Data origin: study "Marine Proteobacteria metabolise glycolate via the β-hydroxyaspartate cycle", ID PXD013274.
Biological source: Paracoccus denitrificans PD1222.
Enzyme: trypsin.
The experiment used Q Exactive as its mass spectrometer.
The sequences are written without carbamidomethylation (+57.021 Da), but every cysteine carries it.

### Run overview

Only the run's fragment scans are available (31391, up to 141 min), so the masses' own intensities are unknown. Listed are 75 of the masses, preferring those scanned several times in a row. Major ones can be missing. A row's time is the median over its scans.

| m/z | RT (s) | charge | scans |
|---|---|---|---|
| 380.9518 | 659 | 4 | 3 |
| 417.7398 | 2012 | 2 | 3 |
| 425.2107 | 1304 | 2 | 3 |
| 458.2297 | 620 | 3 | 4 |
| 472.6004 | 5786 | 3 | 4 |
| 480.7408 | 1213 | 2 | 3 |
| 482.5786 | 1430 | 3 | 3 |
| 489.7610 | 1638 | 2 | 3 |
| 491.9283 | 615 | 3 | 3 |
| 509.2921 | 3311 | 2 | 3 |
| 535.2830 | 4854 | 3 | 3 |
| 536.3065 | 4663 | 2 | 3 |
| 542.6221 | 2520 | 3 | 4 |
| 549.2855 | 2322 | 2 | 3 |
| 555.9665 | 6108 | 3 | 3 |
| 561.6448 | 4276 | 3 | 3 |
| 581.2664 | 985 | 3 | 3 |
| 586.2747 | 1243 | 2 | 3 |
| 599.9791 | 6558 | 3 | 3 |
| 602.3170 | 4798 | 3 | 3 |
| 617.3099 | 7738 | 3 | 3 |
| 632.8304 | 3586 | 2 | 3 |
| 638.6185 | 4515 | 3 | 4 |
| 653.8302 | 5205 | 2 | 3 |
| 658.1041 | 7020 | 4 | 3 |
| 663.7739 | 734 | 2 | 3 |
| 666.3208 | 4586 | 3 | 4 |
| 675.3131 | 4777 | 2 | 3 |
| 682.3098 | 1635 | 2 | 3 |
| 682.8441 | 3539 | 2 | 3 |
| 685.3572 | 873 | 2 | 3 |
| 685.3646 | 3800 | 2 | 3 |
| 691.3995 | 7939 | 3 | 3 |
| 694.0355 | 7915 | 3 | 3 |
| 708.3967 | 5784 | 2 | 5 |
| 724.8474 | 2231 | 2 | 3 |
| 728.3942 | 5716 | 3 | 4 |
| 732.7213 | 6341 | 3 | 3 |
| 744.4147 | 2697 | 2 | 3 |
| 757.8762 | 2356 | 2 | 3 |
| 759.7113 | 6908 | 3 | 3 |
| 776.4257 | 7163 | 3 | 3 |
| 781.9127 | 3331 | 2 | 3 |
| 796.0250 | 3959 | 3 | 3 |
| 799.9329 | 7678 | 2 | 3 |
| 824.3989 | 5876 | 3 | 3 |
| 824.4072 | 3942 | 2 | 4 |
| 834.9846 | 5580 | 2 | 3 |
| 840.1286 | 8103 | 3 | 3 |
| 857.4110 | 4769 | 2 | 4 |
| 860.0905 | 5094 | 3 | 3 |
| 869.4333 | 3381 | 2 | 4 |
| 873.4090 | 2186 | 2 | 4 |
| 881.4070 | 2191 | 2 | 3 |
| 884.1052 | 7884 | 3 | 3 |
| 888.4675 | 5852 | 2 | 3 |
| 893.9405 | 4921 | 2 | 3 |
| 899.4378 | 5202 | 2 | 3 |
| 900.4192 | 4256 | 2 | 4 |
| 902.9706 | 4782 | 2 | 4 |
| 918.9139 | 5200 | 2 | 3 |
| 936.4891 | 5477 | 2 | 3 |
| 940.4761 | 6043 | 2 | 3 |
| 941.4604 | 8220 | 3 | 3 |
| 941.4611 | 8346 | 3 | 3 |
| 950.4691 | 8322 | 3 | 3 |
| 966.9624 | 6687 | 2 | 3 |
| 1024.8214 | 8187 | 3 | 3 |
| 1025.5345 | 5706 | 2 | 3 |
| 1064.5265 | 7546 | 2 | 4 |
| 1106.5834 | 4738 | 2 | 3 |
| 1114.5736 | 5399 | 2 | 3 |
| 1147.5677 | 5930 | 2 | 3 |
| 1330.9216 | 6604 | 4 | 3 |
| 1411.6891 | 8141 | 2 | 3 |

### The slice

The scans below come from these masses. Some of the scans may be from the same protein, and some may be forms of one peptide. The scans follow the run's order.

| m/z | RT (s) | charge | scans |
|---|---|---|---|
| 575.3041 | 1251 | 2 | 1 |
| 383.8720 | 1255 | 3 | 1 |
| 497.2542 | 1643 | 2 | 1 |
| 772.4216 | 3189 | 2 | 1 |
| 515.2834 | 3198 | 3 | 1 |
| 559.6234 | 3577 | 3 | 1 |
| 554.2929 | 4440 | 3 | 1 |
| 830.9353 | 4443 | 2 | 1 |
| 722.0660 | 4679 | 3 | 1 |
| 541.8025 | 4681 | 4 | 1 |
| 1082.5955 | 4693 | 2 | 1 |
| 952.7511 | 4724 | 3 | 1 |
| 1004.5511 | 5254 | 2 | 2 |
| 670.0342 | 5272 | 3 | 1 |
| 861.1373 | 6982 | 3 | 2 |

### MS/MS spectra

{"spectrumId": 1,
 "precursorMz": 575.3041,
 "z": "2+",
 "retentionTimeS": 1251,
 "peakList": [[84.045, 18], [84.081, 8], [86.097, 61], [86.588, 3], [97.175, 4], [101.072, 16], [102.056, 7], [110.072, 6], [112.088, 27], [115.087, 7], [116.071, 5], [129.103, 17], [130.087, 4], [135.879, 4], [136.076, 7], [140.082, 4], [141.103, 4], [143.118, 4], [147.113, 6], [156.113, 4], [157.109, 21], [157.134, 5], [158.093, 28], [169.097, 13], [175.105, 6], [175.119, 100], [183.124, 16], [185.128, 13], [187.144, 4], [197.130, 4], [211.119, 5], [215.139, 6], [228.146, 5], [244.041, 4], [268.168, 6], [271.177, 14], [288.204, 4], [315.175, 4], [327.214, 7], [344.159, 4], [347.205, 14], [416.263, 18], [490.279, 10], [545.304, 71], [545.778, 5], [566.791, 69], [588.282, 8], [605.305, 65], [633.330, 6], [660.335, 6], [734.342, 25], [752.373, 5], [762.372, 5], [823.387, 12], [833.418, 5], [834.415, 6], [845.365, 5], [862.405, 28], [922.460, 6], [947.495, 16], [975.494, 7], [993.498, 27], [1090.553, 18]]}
Best candidate: RAVYDEQLR, 0.99
Source protein: DegT/DnrJ/EryC1/StrS aminotransferase (Pden_3557, A1B7Y3)
Fragment matches:
immonium E-H2O 84.045
immonium L/I 86.097
immonium Q 101.072
immonium E 102.056
immonium R-NH3 112.088
immonium Y 136.076
y1-H2O 157.109
y1-NH3 158.093
y1 175.119
b2-NH3 211.119
b2 228.146
y2-NH3 271.177
y2 288.204
b3 327.214
y3 416.263
b4 490.279
y4 545.304
p-NH3^2 566.791
b5-NH3 588.282
b5 605.305
y5 660.335
b6 734.342
y6 823.387
a7 834.415
b7 862.405
y7 922.460
a8 947.495
b8 975.494
y8 993.498

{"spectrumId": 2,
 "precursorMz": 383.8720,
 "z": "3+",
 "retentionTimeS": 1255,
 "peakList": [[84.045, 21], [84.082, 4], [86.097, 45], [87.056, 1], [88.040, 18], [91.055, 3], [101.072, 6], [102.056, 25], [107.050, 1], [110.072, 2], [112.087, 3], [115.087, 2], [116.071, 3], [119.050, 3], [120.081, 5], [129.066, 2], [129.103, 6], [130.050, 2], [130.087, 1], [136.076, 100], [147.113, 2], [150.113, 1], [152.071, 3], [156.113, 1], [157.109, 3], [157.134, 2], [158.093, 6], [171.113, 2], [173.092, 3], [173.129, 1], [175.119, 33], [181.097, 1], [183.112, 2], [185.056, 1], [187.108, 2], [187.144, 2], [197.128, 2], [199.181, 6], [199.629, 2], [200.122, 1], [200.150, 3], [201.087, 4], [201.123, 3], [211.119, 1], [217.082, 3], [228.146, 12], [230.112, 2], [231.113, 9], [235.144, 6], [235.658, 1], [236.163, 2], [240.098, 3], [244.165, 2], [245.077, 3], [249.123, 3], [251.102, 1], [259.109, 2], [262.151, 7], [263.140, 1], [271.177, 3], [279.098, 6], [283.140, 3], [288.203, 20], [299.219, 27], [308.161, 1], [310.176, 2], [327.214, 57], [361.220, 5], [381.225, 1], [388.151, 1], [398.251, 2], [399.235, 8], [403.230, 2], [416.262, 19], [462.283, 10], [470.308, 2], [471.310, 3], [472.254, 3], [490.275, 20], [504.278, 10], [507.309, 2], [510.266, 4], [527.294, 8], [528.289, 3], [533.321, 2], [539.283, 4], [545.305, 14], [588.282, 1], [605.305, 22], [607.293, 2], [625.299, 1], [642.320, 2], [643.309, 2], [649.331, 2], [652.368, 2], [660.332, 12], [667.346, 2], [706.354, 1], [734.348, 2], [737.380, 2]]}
Same neutral mass as scan 1, at another charge and at about the same time. Recurring here: that scan's b4, b5, b6, y1, y2, y3, y4 and y5.
Best candidate: RAVYDEQLR, 0.99
Source protein: DegT/DnrJ/EryC1/StrS aminotransferase (Pden_3557, A1B7Y3)
Fragment matches:
immonium E-H2O 84.045
immonium L/I 86.097
immonium D 88.040
immonium Q 101.072
immonium E 102.056
immonium R-NH3 112.087
immonium Y 136.076
y1-H2O 157.109
y1-NH3 158.093
int AV 171.113
y1 175.119
y3-NH3^2 200.122
a2 200.150
b2-NH3 211.119
int DE-CO 217.082
b2 228.146
int VY-CO 235.144
int DE 245.077
int YD-CO 251.102
int VY 263.140
y2-NH3 271.177
int YD 279.098
y2 288.203
a3 299.219
y7^3 308.161
b3 327.214
y3-H2O 398.251
y3-NH3 399.235
y3 416.262
a4 462.283
b4 490.275
y4-H2O 527.294
y4 545.305
b5-NH3 588.282
b5 605.305
y5-H2O 642.320
y5-NH3 643.309
y5 660.332
a6 706.354
b6 734.348

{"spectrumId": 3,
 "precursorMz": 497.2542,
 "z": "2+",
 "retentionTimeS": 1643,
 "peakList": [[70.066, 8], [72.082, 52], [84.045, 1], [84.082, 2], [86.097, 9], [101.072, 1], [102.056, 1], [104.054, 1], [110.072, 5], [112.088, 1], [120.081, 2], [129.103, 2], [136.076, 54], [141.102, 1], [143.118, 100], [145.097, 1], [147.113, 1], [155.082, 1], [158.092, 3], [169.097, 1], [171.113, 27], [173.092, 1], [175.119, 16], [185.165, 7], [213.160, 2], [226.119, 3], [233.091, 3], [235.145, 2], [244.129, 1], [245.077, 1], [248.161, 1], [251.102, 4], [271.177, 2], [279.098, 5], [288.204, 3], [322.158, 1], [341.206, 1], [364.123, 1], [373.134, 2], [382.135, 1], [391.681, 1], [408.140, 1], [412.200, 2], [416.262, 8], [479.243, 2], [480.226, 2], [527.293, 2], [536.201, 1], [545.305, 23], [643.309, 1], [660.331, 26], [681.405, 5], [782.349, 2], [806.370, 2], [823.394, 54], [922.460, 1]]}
Compared with scan 1, this peptide measures about 156.10 Da lighter. Recurring here: that scan's y1, y2, y3, y4, y5, y6 and y7. Moved by the same mass: scan 1's b3 to 171.113 (b2 here).
Best candidate: AVYDEQLR, 0.99
Source protein: DegT/DnrJ/EryC1/StrS aminotransferase (Pden_3557, A1B7Y3)
Fragment matches:
immonium V 72.082
immonium E-H2O 84.045
immonium L/I 86.097
immonium Q 101.072
immonium E 102.056
immonium R-NH3 112.088
immonium Y 136.076
a2 143.118
y1-NH3 158.092
b2 171.113
y1 175.119
int DE 245.077
int YD-CO 251.102
y2-NH3 271.177
int YD 279.098
y2 288.204
y5-NH3^2 322.158
int DEQ 373.134
int YDE 408.140
y6^2 412.200
y3 416.262
y4-H2O 527.293
int YDEQ 536.201
y4 545.305
y5-NH3 643.309
y5 660.331
y6-NH3 806.370
y6 823.394
y7 922.460

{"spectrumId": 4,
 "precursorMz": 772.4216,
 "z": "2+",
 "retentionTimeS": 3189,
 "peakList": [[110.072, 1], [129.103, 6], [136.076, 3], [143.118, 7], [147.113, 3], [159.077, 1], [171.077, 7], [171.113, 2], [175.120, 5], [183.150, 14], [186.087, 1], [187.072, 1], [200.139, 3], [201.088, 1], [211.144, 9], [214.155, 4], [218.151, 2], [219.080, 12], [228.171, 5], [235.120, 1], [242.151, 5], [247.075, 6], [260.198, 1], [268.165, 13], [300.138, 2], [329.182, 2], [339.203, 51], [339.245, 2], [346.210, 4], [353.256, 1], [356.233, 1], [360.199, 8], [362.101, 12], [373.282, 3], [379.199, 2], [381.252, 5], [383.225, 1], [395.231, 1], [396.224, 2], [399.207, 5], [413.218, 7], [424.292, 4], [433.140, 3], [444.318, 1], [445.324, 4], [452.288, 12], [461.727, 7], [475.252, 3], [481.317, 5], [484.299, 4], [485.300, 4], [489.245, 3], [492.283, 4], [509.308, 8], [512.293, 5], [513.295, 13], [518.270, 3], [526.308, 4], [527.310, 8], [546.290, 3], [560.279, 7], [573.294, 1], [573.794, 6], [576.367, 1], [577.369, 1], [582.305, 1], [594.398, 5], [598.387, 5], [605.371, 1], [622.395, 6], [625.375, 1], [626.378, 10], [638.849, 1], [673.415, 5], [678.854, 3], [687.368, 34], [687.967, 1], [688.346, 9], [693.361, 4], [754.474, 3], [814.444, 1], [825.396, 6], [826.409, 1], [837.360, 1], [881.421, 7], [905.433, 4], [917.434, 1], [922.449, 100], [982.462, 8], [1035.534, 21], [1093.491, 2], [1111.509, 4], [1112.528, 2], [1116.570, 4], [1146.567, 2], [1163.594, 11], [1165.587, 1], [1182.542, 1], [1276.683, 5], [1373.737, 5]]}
Best candidate: GLPLQLPHQAEGQR, 0.99
Source protein: DegT/DnrJ/EryC1/StrS aminotransferase (Pden_3557, A1B7Y3)
Fragment matches:
immonium H 110.072
a2 143.118
int EG-CO 159.077
b2 171.113
y1 175.120
int LP-CO 183.150
int GQ 186.087
int EG 187.072
int AE 201.088
int LP 211.144
int LQ-CO 214.155
int PH 235.120
int LQ 242.151
b3 268.165
int PLQ 339.203
a4 353.256
y3 360.199
b4 381.252
int LPLQ 452.288
y8^2 461.727
a5 481.317
y4 489.245
b5-NH3 492.283
b5 509.308
y9^2 518.270
y5 560.279
y10-H2O^2 573.294
y10-NH3^2 573.794
y10^2 582.305
a6 594.398
b6-NH3 605.371
b6 622.395
y11^2 638.849
y12-NH3^2 678.854
y12^2 687.368
y6 688.346
y7 825.396
y8-NH3 905.433
y8 922.449
y9 1035.534
y10-NH3 1146.567
y10 1163.594
y11 1276.683
y12 1373.737
Looks chimeric with: DMDAETGMFAEQAK, 2+, precursor 772.32. Ions: y1 147.113, y2 218.151, b2 247.075, y3 346.210, b3 362.101, b4 433.140, y4 475.252, y5 546.290, y6 693.361, y8 881.421, y9 982.462, y10 1111.509, y11 1182.542

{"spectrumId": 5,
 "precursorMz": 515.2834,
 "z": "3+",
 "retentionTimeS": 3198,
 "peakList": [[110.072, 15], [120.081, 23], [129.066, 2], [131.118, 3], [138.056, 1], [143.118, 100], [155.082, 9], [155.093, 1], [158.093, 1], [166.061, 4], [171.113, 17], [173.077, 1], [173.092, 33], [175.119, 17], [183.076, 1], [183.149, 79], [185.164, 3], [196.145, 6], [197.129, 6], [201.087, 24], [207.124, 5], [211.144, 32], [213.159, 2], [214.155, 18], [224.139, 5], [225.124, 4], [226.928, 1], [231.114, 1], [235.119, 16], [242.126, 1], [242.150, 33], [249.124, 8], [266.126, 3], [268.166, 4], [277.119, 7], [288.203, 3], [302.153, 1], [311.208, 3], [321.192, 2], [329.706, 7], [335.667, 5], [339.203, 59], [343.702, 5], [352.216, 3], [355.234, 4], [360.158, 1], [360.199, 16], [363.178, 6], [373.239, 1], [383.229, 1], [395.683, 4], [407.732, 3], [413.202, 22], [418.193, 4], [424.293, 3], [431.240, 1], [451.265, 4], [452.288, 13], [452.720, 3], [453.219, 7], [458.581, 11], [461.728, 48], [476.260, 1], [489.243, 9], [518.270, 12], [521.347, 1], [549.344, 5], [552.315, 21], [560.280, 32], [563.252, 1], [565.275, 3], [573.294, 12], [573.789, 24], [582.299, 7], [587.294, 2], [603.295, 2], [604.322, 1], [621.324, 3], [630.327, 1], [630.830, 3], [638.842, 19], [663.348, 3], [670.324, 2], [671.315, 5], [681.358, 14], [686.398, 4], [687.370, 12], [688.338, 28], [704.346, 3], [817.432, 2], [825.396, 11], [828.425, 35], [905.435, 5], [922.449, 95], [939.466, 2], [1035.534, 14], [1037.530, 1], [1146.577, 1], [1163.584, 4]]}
Same neutral mass as scan 4, at another charge and at about the same time. Shared peaks include that scan's y8, y8^2, y9, y9^2, y10, y10^2, y11^2 and y12^2.
Best candidate: GLPLQLPHQAEGQR, 0.99
Source protein: DegT/DnrJ/EryC1/StrS aminotransferase (Pden_3557, A1B7Y3)
Fragment matches:
immonium H 110.072
a2 143.118
y1-NH3 158.093
b2 171.113
int AE-CO 173.092
y1 175.119
int AE-H2O 183.076
int LP-CO 183.149
int AE 201.087
int PH-CO 207.124
int LP 211.144
int LQ-CO 214.155
int PH 235.119
int LQ 242.150
int HQ 266.126
b3 268.166
y6-H2O^2 335.667
int PLQ 339.203
int LQL 355.234
y3 360.199
int PHQ 363.178
y7^2 413.202
int LPLQ 452.288
y8-H2O^2 452.720
y8-NH3^2 453.219
y12^3 458.581
y8^2 461.728
int QLPH 476.260
y4 489.243
y9^2 518.270
int PLQLP 549.344
y5 560.280
y10-H2O^2 573.294
y10-NH3^2 573.789
y10^2 582.299
y11-NH3^2 630.327
y11^2 638.842
y6-H2O 670.324
y6-NH3 671.315
int PLQLPH 686.398
y12^2 687.370
y6 688.338
y7 825.396
y8 922.449
y9 1035.534
y10 1163.584

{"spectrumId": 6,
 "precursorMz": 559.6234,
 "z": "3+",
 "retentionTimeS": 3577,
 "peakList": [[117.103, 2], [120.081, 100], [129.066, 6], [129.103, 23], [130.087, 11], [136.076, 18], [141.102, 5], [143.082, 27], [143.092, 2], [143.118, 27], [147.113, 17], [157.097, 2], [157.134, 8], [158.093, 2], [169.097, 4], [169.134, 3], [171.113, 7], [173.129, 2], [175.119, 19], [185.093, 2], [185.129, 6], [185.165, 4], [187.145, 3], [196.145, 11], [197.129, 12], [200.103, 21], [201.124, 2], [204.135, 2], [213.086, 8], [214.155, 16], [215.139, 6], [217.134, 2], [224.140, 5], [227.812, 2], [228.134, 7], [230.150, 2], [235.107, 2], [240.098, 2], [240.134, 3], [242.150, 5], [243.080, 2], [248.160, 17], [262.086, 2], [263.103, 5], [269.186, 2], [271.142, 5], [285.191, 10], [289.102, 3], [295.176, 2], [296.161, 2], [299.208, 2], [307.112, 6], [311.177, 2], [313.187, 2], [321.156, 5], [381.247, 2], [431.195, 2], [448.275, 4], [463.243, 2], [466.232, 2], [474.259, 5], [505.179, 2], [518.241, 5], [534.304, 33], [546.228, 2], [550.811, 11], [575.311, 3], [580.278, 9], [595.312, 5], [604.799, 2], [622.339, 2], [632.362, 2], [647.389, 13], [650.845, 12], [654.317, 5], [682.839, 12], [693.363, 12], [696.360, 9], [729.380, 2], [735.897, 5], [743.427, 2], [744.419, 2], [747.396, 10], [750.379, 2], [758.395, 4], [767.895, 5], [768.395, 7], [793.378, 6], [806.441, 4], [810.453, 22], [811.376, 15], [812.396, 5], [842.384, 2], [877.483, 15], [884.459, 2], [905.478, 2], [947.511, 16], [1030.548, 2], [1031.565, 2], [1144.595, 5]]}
Best candidate: AAGIGVNM(+15.99)HYLPVYR, 0.99
Source protein: DegT/DnrJ/EryC1/StrS aminotransferase (Pden_3557, A1B7Y3)
Fragment matches:
immonium Y 136.076
b2 143.082
y1-NH3 158.093
y1 175.119
b3 200.103
int GIG 228.134
int GVN 271.142
a4 285.191
b4-H2O 295.176
b4 313.187
y2-NH3 321.156
y7^2 474.259
y4 534.304
y9^2 604.799
y5 647.389
y11-CH4SO^2 650.845
y11^2 682.839
y13-CH4SO^2 735.897
y13^2 767.895
y13^2+i 768.395
y6 810.453
y7 947.511
y8-CH4SO 1030.548
y9-CH4SO 1144.595
Looks chimeric with: QIALINSMTK, 2+, precursor 559.82. Ions: y1 147.113, b2 242.150, y2 248.160, y4 466.232, y5 580.278, y6 693.363, y7 806.441, y8 877.483

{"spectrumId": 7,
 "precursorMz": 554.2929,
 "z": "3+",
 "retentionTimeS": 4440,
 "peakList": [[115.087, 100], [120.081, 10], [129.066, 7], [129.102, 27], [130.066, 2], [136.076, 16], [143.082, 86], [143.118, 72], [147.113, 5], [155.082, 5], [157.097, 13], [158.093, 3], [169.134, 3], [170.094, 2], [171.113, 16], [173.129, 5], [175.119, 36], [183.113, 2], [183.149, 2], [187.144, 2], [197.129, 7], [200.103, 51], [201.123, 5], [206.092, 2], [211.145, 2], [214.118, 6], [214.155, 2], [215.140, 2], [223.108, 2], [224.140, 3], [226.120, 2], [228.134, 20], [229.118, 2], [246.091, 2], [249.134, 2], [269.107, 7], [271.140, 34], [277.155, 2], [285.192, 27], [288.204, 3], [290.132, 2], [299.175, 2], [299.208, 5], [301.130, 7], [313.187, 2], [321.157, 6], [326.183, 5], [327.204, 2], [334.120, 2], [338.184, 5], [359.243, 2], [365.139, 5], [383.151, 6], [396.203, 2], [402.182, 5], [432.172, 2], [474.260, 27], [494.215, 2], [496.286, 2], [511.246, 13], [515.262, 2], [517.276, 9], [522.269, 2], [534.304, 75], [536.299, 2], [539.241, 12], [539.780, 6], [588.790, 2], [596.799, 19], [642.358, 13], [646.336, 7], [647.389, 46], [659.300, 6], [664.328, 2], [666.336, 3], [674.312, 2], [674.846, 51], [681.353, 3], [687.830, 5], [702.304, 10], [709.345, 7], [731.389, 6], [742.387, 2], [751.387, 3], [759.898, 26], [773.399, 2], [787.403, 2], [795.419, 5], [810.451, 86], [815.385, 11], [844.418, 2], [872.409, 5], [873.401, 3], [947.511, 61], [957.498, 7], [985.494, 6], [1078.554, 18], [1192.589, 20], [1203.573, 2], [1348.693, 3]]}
Compared with scan 6, this peptide measures about 15.99 Da lighter. Shared peaks include scan 6's b3, b4, y1, y4, y5, y6, y7 and y7^2. Moved by the same mass, divided by the ion's charge: scan 6's y9^2 to 596.799, y11^2 to 674.846, y13^2 to 759.898.
Best candidate: AAGIGVNMHYLPVYR, 0.99
Source protein: DegT/DnrJ/EryC1/StrS aminotransferase (Pden_3557, A1B7Y3)
Fragment matches:
a2 115.087
int AG 129.066
int GV-CO 129.102
immonium Y 136.076
b2 143.082
int GI-CO 143.118
int GV 157.097
y1-NH3 158.093
int PV-CO 169.134
int GI 171.113
y1 175.119
int LP-CO 183.149
int PV 197.129
b3 200.103
int LP 211.145
int VN 214.118
int GIG 228.134
int NM 246.091
int MH 269.107
int GVN 271.140
int YL 277.155
a4 285.192
int HY 301.130
b4 313.187
y2-NH3 321.157
int GIGV 327.204
y2 338.184
int NMH 383.151
int GVNM 402.182
int MHY 432.172
y7^2 474.260
y4-NH3 517.276
y4 534.304
y8^2 539.780
y9^2 596.799
y10^2 646.336
y5 647.389
y11-NH3^2 666.336
y11^2 674.846
y12^2 731.389
y13-NH3^2 751.387
y13^2 759.898
y14^2 795.419
y6 810.451
y7 947.511
y8 1078.554
y9 1192.589
y11 1348.693

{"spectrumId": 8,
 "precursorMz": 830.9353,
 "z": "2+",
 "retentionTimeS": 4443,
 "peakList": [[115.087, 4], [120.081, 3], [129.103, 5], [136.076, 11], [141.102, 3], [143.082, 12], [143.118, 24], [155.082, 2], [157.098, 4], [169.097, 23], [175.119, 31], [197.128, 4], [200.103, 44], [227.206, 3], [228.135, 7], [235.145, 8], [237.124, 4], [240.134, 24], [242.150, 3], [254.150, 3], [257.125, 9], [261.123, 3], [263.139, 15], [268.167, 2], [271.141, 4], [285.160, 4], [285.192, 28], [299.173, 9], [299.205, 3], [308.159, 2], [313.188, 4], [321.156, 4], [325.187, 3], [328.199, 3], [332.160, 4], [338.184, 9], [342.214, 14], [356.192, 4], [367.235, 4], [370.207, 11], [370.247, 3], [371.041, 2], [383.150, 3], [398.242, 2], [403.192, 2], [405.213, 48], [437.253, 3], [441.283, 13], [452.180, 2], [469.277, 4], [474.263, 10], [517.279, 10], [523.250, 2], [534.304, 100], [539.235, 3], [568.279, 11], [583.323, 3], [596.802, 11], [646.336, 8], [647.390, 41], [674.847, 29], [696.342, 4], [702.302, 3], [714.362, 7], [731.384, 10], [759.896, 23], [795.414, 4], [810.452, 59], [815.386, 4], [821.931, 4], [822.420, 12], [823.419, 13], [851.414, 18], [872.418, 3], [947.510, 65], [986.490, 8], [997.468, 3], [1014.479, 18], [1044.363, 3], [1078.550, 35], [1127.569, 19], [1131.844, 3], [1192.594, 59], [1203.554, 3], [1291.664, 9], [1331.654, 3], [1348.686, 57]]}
Same neutral mass as scan 7, in a different charge state and at about the same time. Recurring here: that scan's y9, y9^2, y10^2, y11, y11^2, y12^2, y13^2 and y14^2.
Best candidate: AAGIGVNMHYLPVYR, 0.99
Source protein: DegT/DnrJ/EryC1/StrS aminotransferase (Pden_3557, A1B7Y3)
Fragment matches:
a2 115.087
int GV-CO 129.103
immonium Y 136.076
b2 143.082
int GV 157.098
y1 175.119
int PV 197.128
b3 200.103
int GIG 228.135
int VY-CO 235.145
int AGI 242.150
int VY 263.139
int GVN 271.141
a4 285.192
int AGIG 299.173
b4 313.188
y2-NH3 321.156
y2 338.184
a5 342.214
b5 370.207
int NMH 383.150
y3 437.253
a6 441.283
b6 469.277
y7^2 474.263
y4-NH3 517.279
y4 534.304
b7 583.323
y9^2 596.802
y10^2 646.336
y5 647.390
y11^2 674.847
b8 714.362
y12^2 731.384
y13^2 759.896
y14^2 795.414
y6 810.452
p-H2O^2 821.931
p-NH3^2 822.420
b9 851.414
y7 947.510
a10 986.490
b10-NH3 997.468
b10 1014.479
y8 1078.550
b11 1127.569
y9 1192.594
y10 1291.664
y11-NH3 1331.654
y11 1348.686

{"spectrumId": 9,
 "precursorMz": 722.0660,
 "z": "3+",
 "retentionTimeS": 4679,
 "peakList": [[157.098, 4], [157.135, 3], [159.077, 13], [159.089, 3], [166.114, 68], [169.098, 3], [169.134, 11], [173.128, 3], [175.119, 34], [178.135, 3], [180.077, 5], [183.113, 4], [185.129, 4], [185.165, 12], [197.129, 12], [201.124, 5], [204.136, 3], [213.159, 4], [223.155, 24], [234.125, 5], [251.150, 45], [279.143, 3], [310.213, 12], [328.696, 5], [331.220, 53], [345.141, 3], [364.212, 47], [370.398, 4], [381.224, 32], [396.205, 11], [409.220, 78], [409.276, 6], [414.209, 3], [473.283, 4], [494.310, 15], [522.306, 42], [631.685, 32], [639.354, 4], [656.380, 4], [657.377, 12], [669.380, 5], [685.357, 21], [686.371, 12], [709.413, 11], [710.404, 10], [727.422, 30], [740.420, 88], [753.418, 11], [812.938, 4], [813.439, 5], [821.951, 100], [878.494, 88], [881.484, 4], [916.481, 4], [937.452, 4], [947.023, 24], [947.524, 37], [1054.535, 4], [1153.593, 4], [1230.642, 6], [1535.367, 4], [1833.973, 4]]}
Best candidate: SALHLYPVLVTQDAPLDRR, 0.99
Source protein: DegT/DnrJ/EryC1/StrS aminotransferase (Pden_3557, A1B7Y3)
Fragment matches:
int AL-CO 157.135
b2 159.077
y2^2 166.114
int AP 169.098
int PV-CO 169.134
int VT-CO 173.128
y1 175.119
int VT-H2O 183.113
int AL 185.129
int VL-CO 185.165
int PV 197.129
int VT 201.124
int VL 213.159
int LH-CO 223.155
int LH 251.150
int PVL 310.213
y5^2 328.696
y2 331.220
int TQD 345.141
y6^2 364.212
a4 381.224
b4 409.220
a5 494.310
b5 522.306
y16^3 631.685
y5-NH3 639.354
y5 656.380
y17^3 669.380
y6-H2O 709.413
y6 727.422
y13^2 740.420
y14-H2O^2 812.938
y14-NH3^2 813.439
y14^2 821.951
y15^2 878.494
b8 881.484
y16^2 947.023
y16^2+i 947.524
y9-NH3 1054.535
y10-NH3 1153.593
b17 1833.973

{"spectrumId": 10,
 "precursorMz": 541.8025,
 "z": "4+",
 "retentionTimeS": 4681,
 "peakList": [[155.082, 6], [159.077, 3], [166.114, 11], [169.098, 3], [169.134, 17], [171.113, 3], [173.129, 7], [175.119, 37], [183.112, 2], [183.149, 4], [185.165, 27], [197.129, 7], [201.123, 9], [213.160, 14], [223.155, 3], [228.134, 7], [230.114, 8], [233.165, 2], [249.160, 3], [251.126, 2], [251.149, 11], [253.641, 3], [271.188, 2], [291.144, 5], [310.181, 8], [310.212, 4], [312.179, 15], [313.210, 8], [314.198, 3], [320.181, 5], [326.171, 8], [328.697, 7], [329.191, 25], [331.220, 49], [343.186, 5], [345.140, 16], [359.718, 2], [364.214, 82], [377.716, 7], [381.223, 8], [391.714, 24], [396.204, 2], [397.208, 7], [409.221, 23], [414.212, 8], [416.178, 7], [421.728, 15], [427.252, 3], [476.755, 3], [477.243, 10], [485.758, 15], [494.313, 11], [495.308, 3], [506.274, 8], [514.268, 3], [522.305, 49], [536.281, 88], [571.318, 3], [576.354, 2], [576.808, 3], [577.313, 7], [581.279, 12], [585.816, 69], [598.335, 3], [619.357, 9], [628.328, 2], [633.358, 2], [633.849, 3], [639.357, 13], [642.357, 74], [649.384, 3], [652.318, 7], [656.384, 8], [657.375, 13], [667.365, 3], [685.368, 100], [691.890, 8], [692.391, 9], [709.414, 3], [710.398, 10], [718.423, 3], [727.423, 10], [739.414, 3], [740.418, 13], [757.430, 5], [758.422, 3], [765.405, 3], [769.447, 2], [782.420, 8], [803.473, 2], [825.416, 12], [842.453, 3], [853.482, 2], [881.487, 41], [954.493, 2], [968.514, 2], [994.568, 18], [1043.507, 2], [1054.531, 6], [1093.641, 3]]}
The same neutral mass as scan 9, at another charge and at about the same time. Recurring here: that scan's y1, y2, y2^2, y5, y5^2, y6, y6^2 and y13^2.
Best candidate: SALHLYPVLVTQDAPLDRR, 0.99
Source protein: DegT/DnrJ/EryC1/StrS aminotransferase (Pden_3557, A1B7Y3)
Fragment matches:
b2 159.077
y2^2 166.114
int AP 169.098
int PV-CO 169.134
int VT-CO 173.129
y1 175.119
int VT-H2O 183.112
int VL-CO 185.165
int PV 197.129
int VT 201.123
int VL 213.160
int LH-CO 223.155
int TQ 230.114
int LH 251.149
int PVL 310.212
y2-H2O 313.210
y2-NH3 314.198
y5-NH3^2 320.181
int PLD 326.171
y5^2 328.697
y2 331.220
b6^2 343.186
int TQD 345.140
y6^2 364.214
a4 381.223
b7^2 391.714
int DAPL 397.208
b4 409.221
int HLY 414.212
int TQDA 416.178
y7^2 421.728
y8-H2O^2 476.755
y8-NH3^2 477.243
y8^2 485.758
a5 494.313
b5 522.305
y9^2 536.281
y10-H2O^2 576.808
y10^2 585.816
y11-H2O^2 633.358
y11-NH3^2 633.849
y5-NH3 639.357
y11^2 642.357
y5 656.384
a6 657.375
b6 685.368
y12^2 691.890
y12^2+i 692.391
y6-H2O 709.414
y6-NH3 710.398
y6 727.423
y13^2 740.418
b7 782.420
y7-NH3 825.416
y7 842.453
b8 881.487
b9 994.568
y9-NH3 1054.531
b10 1093.641

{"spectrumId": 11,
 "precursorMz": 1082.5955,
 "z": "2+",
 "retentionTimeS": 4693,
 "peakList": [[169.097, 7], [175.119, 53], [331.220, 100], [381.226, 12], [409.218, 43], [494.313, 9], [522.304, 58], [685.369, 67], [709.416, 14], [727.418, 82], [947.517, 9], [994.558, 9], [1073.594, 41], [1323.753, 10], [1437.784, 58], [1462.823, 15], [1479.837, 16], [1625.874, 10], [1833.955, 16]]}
The same neutral mass as scan 9, at another charge and at about the same time. Recurring here: that scan's b4, b5, b17, y1, y2 and y6.
Best candidate: SALHLYPVLVTQDAPLDRR, 0.90
Source protein: DegT/DnrJ/EryC1/StrS aminotransferase (Pden_3557, A1B7Y3)
Fragment matches:
int AP 169.097
y1 175.119
y2 331.220
a4 381.226
b4 409.218
a5 494.313
b5 522.304
b6 685.369
y6-H2O 709.416
y6 727.418
b9 994.558
p-H2O^2 1073.594
b13 1437.784
y13-NH3 1462.823
y13 1479.837
y14-NH3 1625.874
b17 1833.955

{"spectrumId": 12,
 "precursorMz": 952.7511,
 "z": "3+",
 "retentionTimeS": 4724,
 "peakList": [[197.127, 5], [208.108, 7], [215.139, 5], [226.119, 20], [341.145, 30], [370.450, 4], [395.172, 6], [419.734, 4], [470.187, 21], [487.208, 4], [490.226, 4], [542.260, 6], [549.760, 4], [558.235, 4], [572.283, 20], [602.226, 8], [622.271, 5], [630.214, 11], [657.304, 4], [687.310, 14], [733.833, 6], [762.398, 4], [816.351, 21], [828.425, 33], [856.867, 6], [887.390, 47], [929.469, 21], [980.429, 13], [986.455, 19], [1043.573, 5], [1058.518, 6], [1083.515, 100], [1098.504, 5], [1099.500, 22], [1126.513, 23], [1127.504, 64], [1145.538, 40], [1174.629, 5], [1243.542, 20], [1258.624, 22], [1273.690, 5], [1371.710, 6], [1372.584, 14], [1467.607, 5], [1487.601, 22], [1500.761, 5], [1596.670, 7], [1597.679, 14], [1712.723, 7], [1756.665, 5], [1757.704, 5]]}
Best candidate: QPWYVEHGFPQDECPVAEDYYAR, 0.99
Source protein: DegT/DnrJ/EryC1/StrS aminotransferase (Pden_3557, A1B7Y3)
Fragment matches:
int PV 197.127
b2-H2O 208.108
b2 226.119
int PQD 341.145
b3-NH3 395.172
int PQDE 470.187
b8-H2O^2 490.226
y9^2 542.260
b4-NH3 558.235
y4 572.283
y10^2 622.271
int PQDEC 630.214
b5-NH3 657.304
y5 687.310
b12-H2O^2 733.833
y6 816.351
y14^2 856.867
y7 887.390
b8-NH3 980.429
y8 986.455
y9 1083.515
b9-H2O 1126.513
b9-NH3 1127.504
y10 1243.542
y11 1372.584
y12 1487.601
b13-NH3 1596.670
y14 1712.723

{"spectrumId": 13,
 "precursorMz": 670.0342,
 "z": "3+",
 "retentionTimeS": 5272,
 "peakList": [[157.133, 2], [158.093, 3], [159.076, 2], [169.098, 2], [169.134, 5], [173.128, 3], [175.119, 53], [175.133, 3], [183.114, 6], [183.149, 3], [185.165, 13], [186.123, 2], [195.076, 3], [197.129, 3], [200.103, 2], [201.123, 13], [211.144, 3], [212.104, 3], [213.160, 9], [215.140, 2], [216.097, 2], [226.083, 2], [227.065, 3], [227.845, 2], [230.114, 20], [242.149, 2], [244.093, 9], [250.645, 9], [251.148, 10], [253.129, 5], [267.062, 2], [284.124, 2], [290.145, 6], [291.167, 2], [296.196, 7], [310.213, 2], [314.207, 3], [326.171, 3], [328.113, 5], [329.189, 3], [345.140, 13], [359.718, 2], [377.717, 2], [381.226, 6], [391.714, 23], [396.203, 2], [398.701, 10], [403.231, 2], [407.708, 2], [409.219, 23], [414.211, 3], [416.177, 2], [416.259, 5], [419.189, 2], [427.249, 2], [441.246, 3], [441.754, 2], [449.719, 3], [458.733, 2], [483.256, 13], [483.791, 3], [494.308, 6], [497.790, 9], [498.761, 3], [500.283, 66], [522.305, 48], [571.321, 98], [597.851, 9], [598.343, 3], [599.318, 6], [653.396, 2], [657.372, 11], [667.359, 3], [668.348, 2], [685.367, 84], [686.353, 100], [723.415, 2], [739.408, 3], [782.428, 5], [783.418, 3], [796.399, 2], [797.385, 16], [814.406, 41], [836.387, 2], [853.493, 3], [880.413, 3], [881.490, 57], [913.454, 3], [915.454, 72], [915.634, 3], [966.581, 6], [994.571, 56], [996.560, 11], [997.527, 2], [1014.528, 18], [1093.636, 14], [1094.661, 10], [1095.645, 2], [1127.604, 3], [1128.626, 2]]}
Relative to scan 9, the neutral mass is about 156.10 Da lighter. Recurring here: scan 9's b2, b4, b5, b8 and y1. Shifted by that mass, divided by the ion's charge: that scan's y5 to 500.283 (y4 here), y5^2 to 250.645 (y4^2 here), y6 to 571.321 (y5 here).
Best candidate: SALHLYPVLVTQDAPLDR, 0.99
Source protein: DegT/DnrJ/EryC1/StrS aminotransferase (Pden_3557, A1B7Y3)
Fragment matches:
y1-NH3 158.093
b2 159.076
int AP 169.098
int PV-CO 169.134
int VT-CO 173.128
y1 175.119
int VT-H2O 183.114
int PL-CO 183.149
int VL-CO 185.165
int PV 197.129
int VT 201.123
int PL 211.144
int TQ-H2O 212.104
int VL 213.160
int QD-CO 216.097
int TQ 230.114
int QD 244.093
y4^2 250.645
int LH 251.148
int DAP 284.124
y2 290.145
int LVT-H2O 296.196
int PVL 310.213
int LVT 314.207
int PLD 326.171
int TQD 345.140
a4 381.226
b7^2 391.714
y7-H2O^2 398.701
y3 403.231
y7^2 407.708
b4 409.219
int TQDA 416.177
b8^2 441.246
y8-NH3^2 449.719
y4-NH3 483.256
a5 494.308
b9^2 497.790
y9-H2O^2 498.761
y4 500.283
b5 522.305
y5 571.321
b11^2 597.851
a6 657.372
b6-H2O 667.359
b6 685.367
y6 686.353
b7 782.428
y7-H2O 796.399
y7-NH3 797.385
y7 814.406
a8 853.493
b8 881.490
y8 915.454
a9 966.581
b9 994.571
y9 1014.528
b10 1093.636
y10 1127.604

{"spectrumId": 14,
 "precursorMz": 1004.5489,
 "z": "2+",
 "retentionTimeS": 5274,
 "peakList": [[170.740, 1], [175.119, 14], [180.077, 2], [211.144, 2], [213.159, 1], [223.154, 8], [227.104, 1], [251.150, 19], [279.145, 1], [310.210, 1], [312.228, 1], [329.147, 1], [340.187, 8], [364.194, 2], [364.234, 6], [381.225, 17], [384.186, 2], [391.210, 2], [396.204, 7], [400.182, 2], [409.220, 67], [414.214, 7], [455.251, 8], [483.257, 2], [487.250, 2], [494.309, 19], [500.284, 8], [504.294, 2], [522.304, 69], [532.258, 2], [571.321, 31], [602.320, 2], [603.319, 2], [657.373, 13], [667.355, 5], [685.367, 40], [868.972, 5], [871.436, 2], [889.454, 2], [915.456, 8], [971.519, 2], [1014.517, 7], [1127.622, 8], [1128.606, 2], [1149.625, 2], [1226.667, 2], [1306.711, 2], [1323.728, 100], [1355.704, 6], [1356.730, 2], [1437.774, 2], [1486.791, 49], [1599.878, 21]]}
Same neutral mass as scan 13, in a different charge state and at about the same time. Shared peaks include scan 13's b4, b5, b6, y1, y4, y5, y8 and y9.
Best candidate: SALHLYPVLVTQDAPLDR, 0.99
Source protein: DegT/DnrJ/EryC1/StrS aminotransferase (Pden_3557, A1B7Y3)
Fragment matches:
y1 175.119
int PL 211.144
int VL 213.159
int LH-CO 223.154
int LH 251.150
int VLV 312.228
int LHL 364.234
a4 381.225
b4-H2O 391.210
b4 409.220
int HLY 414.214
y4-NH3 483.257
a5 494.309
y4 500.284
b5-H2O 504.294
b5 522.304
y5 571.321
a6 657.373
b6-H2O 667.355
b6 685.367
y15^2 868.972
y8 915.456
y9 1014.517
y11 1226.667
y12-NH3 1306.711
y12 1323.728
b13 1437.774
y13 1486.791
y14 1599.878

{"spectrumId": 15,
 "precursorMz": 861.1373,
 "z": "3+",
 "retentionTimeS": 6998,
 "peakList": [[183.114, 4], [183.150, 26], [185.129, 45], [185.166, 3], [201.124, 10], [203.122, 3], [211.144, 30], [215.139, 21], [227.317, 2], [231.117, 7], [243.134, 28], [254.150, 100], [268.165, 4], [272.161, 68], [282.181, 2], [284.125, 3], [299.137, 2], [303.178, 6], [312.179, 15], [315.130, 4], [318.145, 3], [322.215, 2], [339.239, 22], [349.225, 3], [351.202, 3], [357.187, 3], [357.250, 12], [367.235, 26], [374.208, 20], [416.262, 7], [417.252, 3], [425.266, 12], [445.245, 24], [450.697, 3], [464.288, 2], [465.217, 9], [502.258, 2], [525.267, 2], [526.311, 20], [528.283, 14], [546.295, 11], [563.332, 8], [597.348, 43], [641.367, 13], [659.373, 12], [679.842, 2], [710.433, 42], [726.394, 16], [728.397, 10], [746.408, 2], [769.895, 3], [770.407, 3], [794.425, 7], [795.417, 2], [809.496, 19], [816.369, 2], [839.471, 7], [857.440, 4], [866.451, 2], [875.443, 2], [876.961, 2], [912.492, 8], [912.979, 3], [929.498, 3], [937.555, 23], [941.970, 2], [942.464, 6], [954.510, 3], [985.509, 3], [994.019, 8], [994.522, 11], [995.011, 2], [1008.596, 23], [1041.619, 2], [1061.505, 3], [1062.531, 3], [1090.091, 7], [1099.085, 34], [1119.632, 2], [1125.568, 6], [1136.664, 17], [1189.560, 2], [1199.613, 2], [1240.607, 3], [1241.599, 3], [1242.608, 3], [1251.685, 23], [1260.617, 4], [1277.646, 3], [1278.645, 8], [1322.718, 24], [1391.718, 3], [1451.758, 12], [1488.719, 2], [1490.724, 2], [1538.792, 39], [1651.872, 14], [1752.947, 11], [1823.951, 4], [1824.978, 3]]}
Best candidate: ALSIPLYATLSEADQAQVIATLHR, 0.99
Source protein: DegT/DnrJ/EryC1/StrS aminotransferase (Pden_3557, A1B7Y3)
Fragment matches:
int LS-H2O 183.114
int IP-CO 183.150
b2 185.129
int LS 201.124
int IP 211.144
int TL 215.139
b3-H2O 254.150
b3 272.161
y2 312.179
int ADQ 315.130
b4-H2O 367.235
int PLY 374.208
y3 425.266
int PLYA 445.245
b5-H2O 464.288
y4 526.311
int PLYAT 546.295
y5 597.348
int PLYATL 659.373
y6 710.433
y13^2 726.394
y14^2 769.895
y7 809.496
y16^2 876.961
y17^2 912.492
y8 937.555
y18-NH3^2 985.509
y18^2 994.019
y18^2+i 994.522
y9 1008.596
y20-H2O^2 1090.091
y20^2 1099.085
y10-NH3 1119.632
y10 1136.664
y11 1251.685
y12 1322.718
y13 1451.758
y14 1538.792
y15 1651.872
y16 1752.947
y17 1823.951

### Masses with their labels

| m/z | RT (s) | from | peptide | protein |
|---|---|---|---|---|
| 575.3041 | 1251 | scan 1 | RAVYDEQLR | DegT/DnrJ/EryC1/StrS aminotransferase (A1B7Y3) |
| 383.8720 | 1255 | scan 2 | RAVYDEQLR | DegT/DnrJ/EryC1/StrS aminotransferase (A1B7Y3) |
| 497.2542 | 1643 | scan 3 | AVYDEQLR | DegT/DnrJ/EryC1/StrS aminotransferase (A1B7Y3) |
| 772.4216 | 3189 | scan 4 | GLPLQLPHQAEGQR | DegT/DnrJ/EryC1/StrS aminotransferase (A1B7Y3) |
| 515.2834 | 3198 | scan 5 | GLPLQLPHQAEGQR | DegT/DnrJ/EryC1/StrS aminotransferase (A1B7Y3) |
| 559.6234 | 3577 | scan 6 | AAGIGVNM(+15.99)HYLPVYR | DegT/DnrJ/EryC1/StrS aminotransferase (A1B7Y3) |
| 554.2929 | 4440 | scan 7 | AAGIGVNMHYLPVYR | DegT/DnrJ/EryC1/StrS aminotransferase (A1B7Y3) |
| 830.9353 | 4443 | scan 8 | AAGIGVNMHYLPVYR | DegT/DnrJ/EryC1/StrS aminotransferase (A1B7Y3) |
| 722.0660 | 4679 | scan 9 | SALHLYPVLVTQDAPLDRR | DegT/DnrJ/EryC1/StrS aminotransferase (A1B7Y3) |
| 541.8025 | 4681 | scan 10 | SALHLYPVLVTQDAPLDRR | DegT/DnrJ/EryC1/StrS aminotransferase (A1B7Y3) |
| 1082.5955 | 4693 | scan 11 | SALHLYPVLVTQDAPLDRR | DegT/DnrJ/EryC1/StrS aminotransferase (A1B7Y3) |
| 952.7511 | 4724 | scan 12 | QPWYVEHGFPQDECPVAEDYYAR | DegT/DnrJ/EryC1/StrS aminotransferase (A1B7Y3) |
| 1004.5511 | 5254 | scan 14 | SALHLYPVLVTQDAPLDR | DegT/DnrJ/EryC1/StrS aminotransferase (A1B7Y3) |
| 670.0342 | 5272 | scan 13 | SALHLYPVLVTQDAPLDR | DegT/DnrJ/EryC1/StrS aminotransferase (A1B7Y3) |
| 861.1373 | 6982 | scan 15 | ALSIPLYATLSEADQAQVIATLHR | DegT/DnrJ/EryC1/StrS aminotransferase (A1B7Y3) |

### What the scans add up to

- Scans 1, 2, 3, 4, 5, 6, 7, 8, 9, 10, 11, 12, 13, 14 and 15: 8 peptides of DegT/DnrJ/EryC1/StrS aminotransferase (Pden_3557, A1B7Y3). These scans cover residues 271-312 and 320-381 of its 384 residues.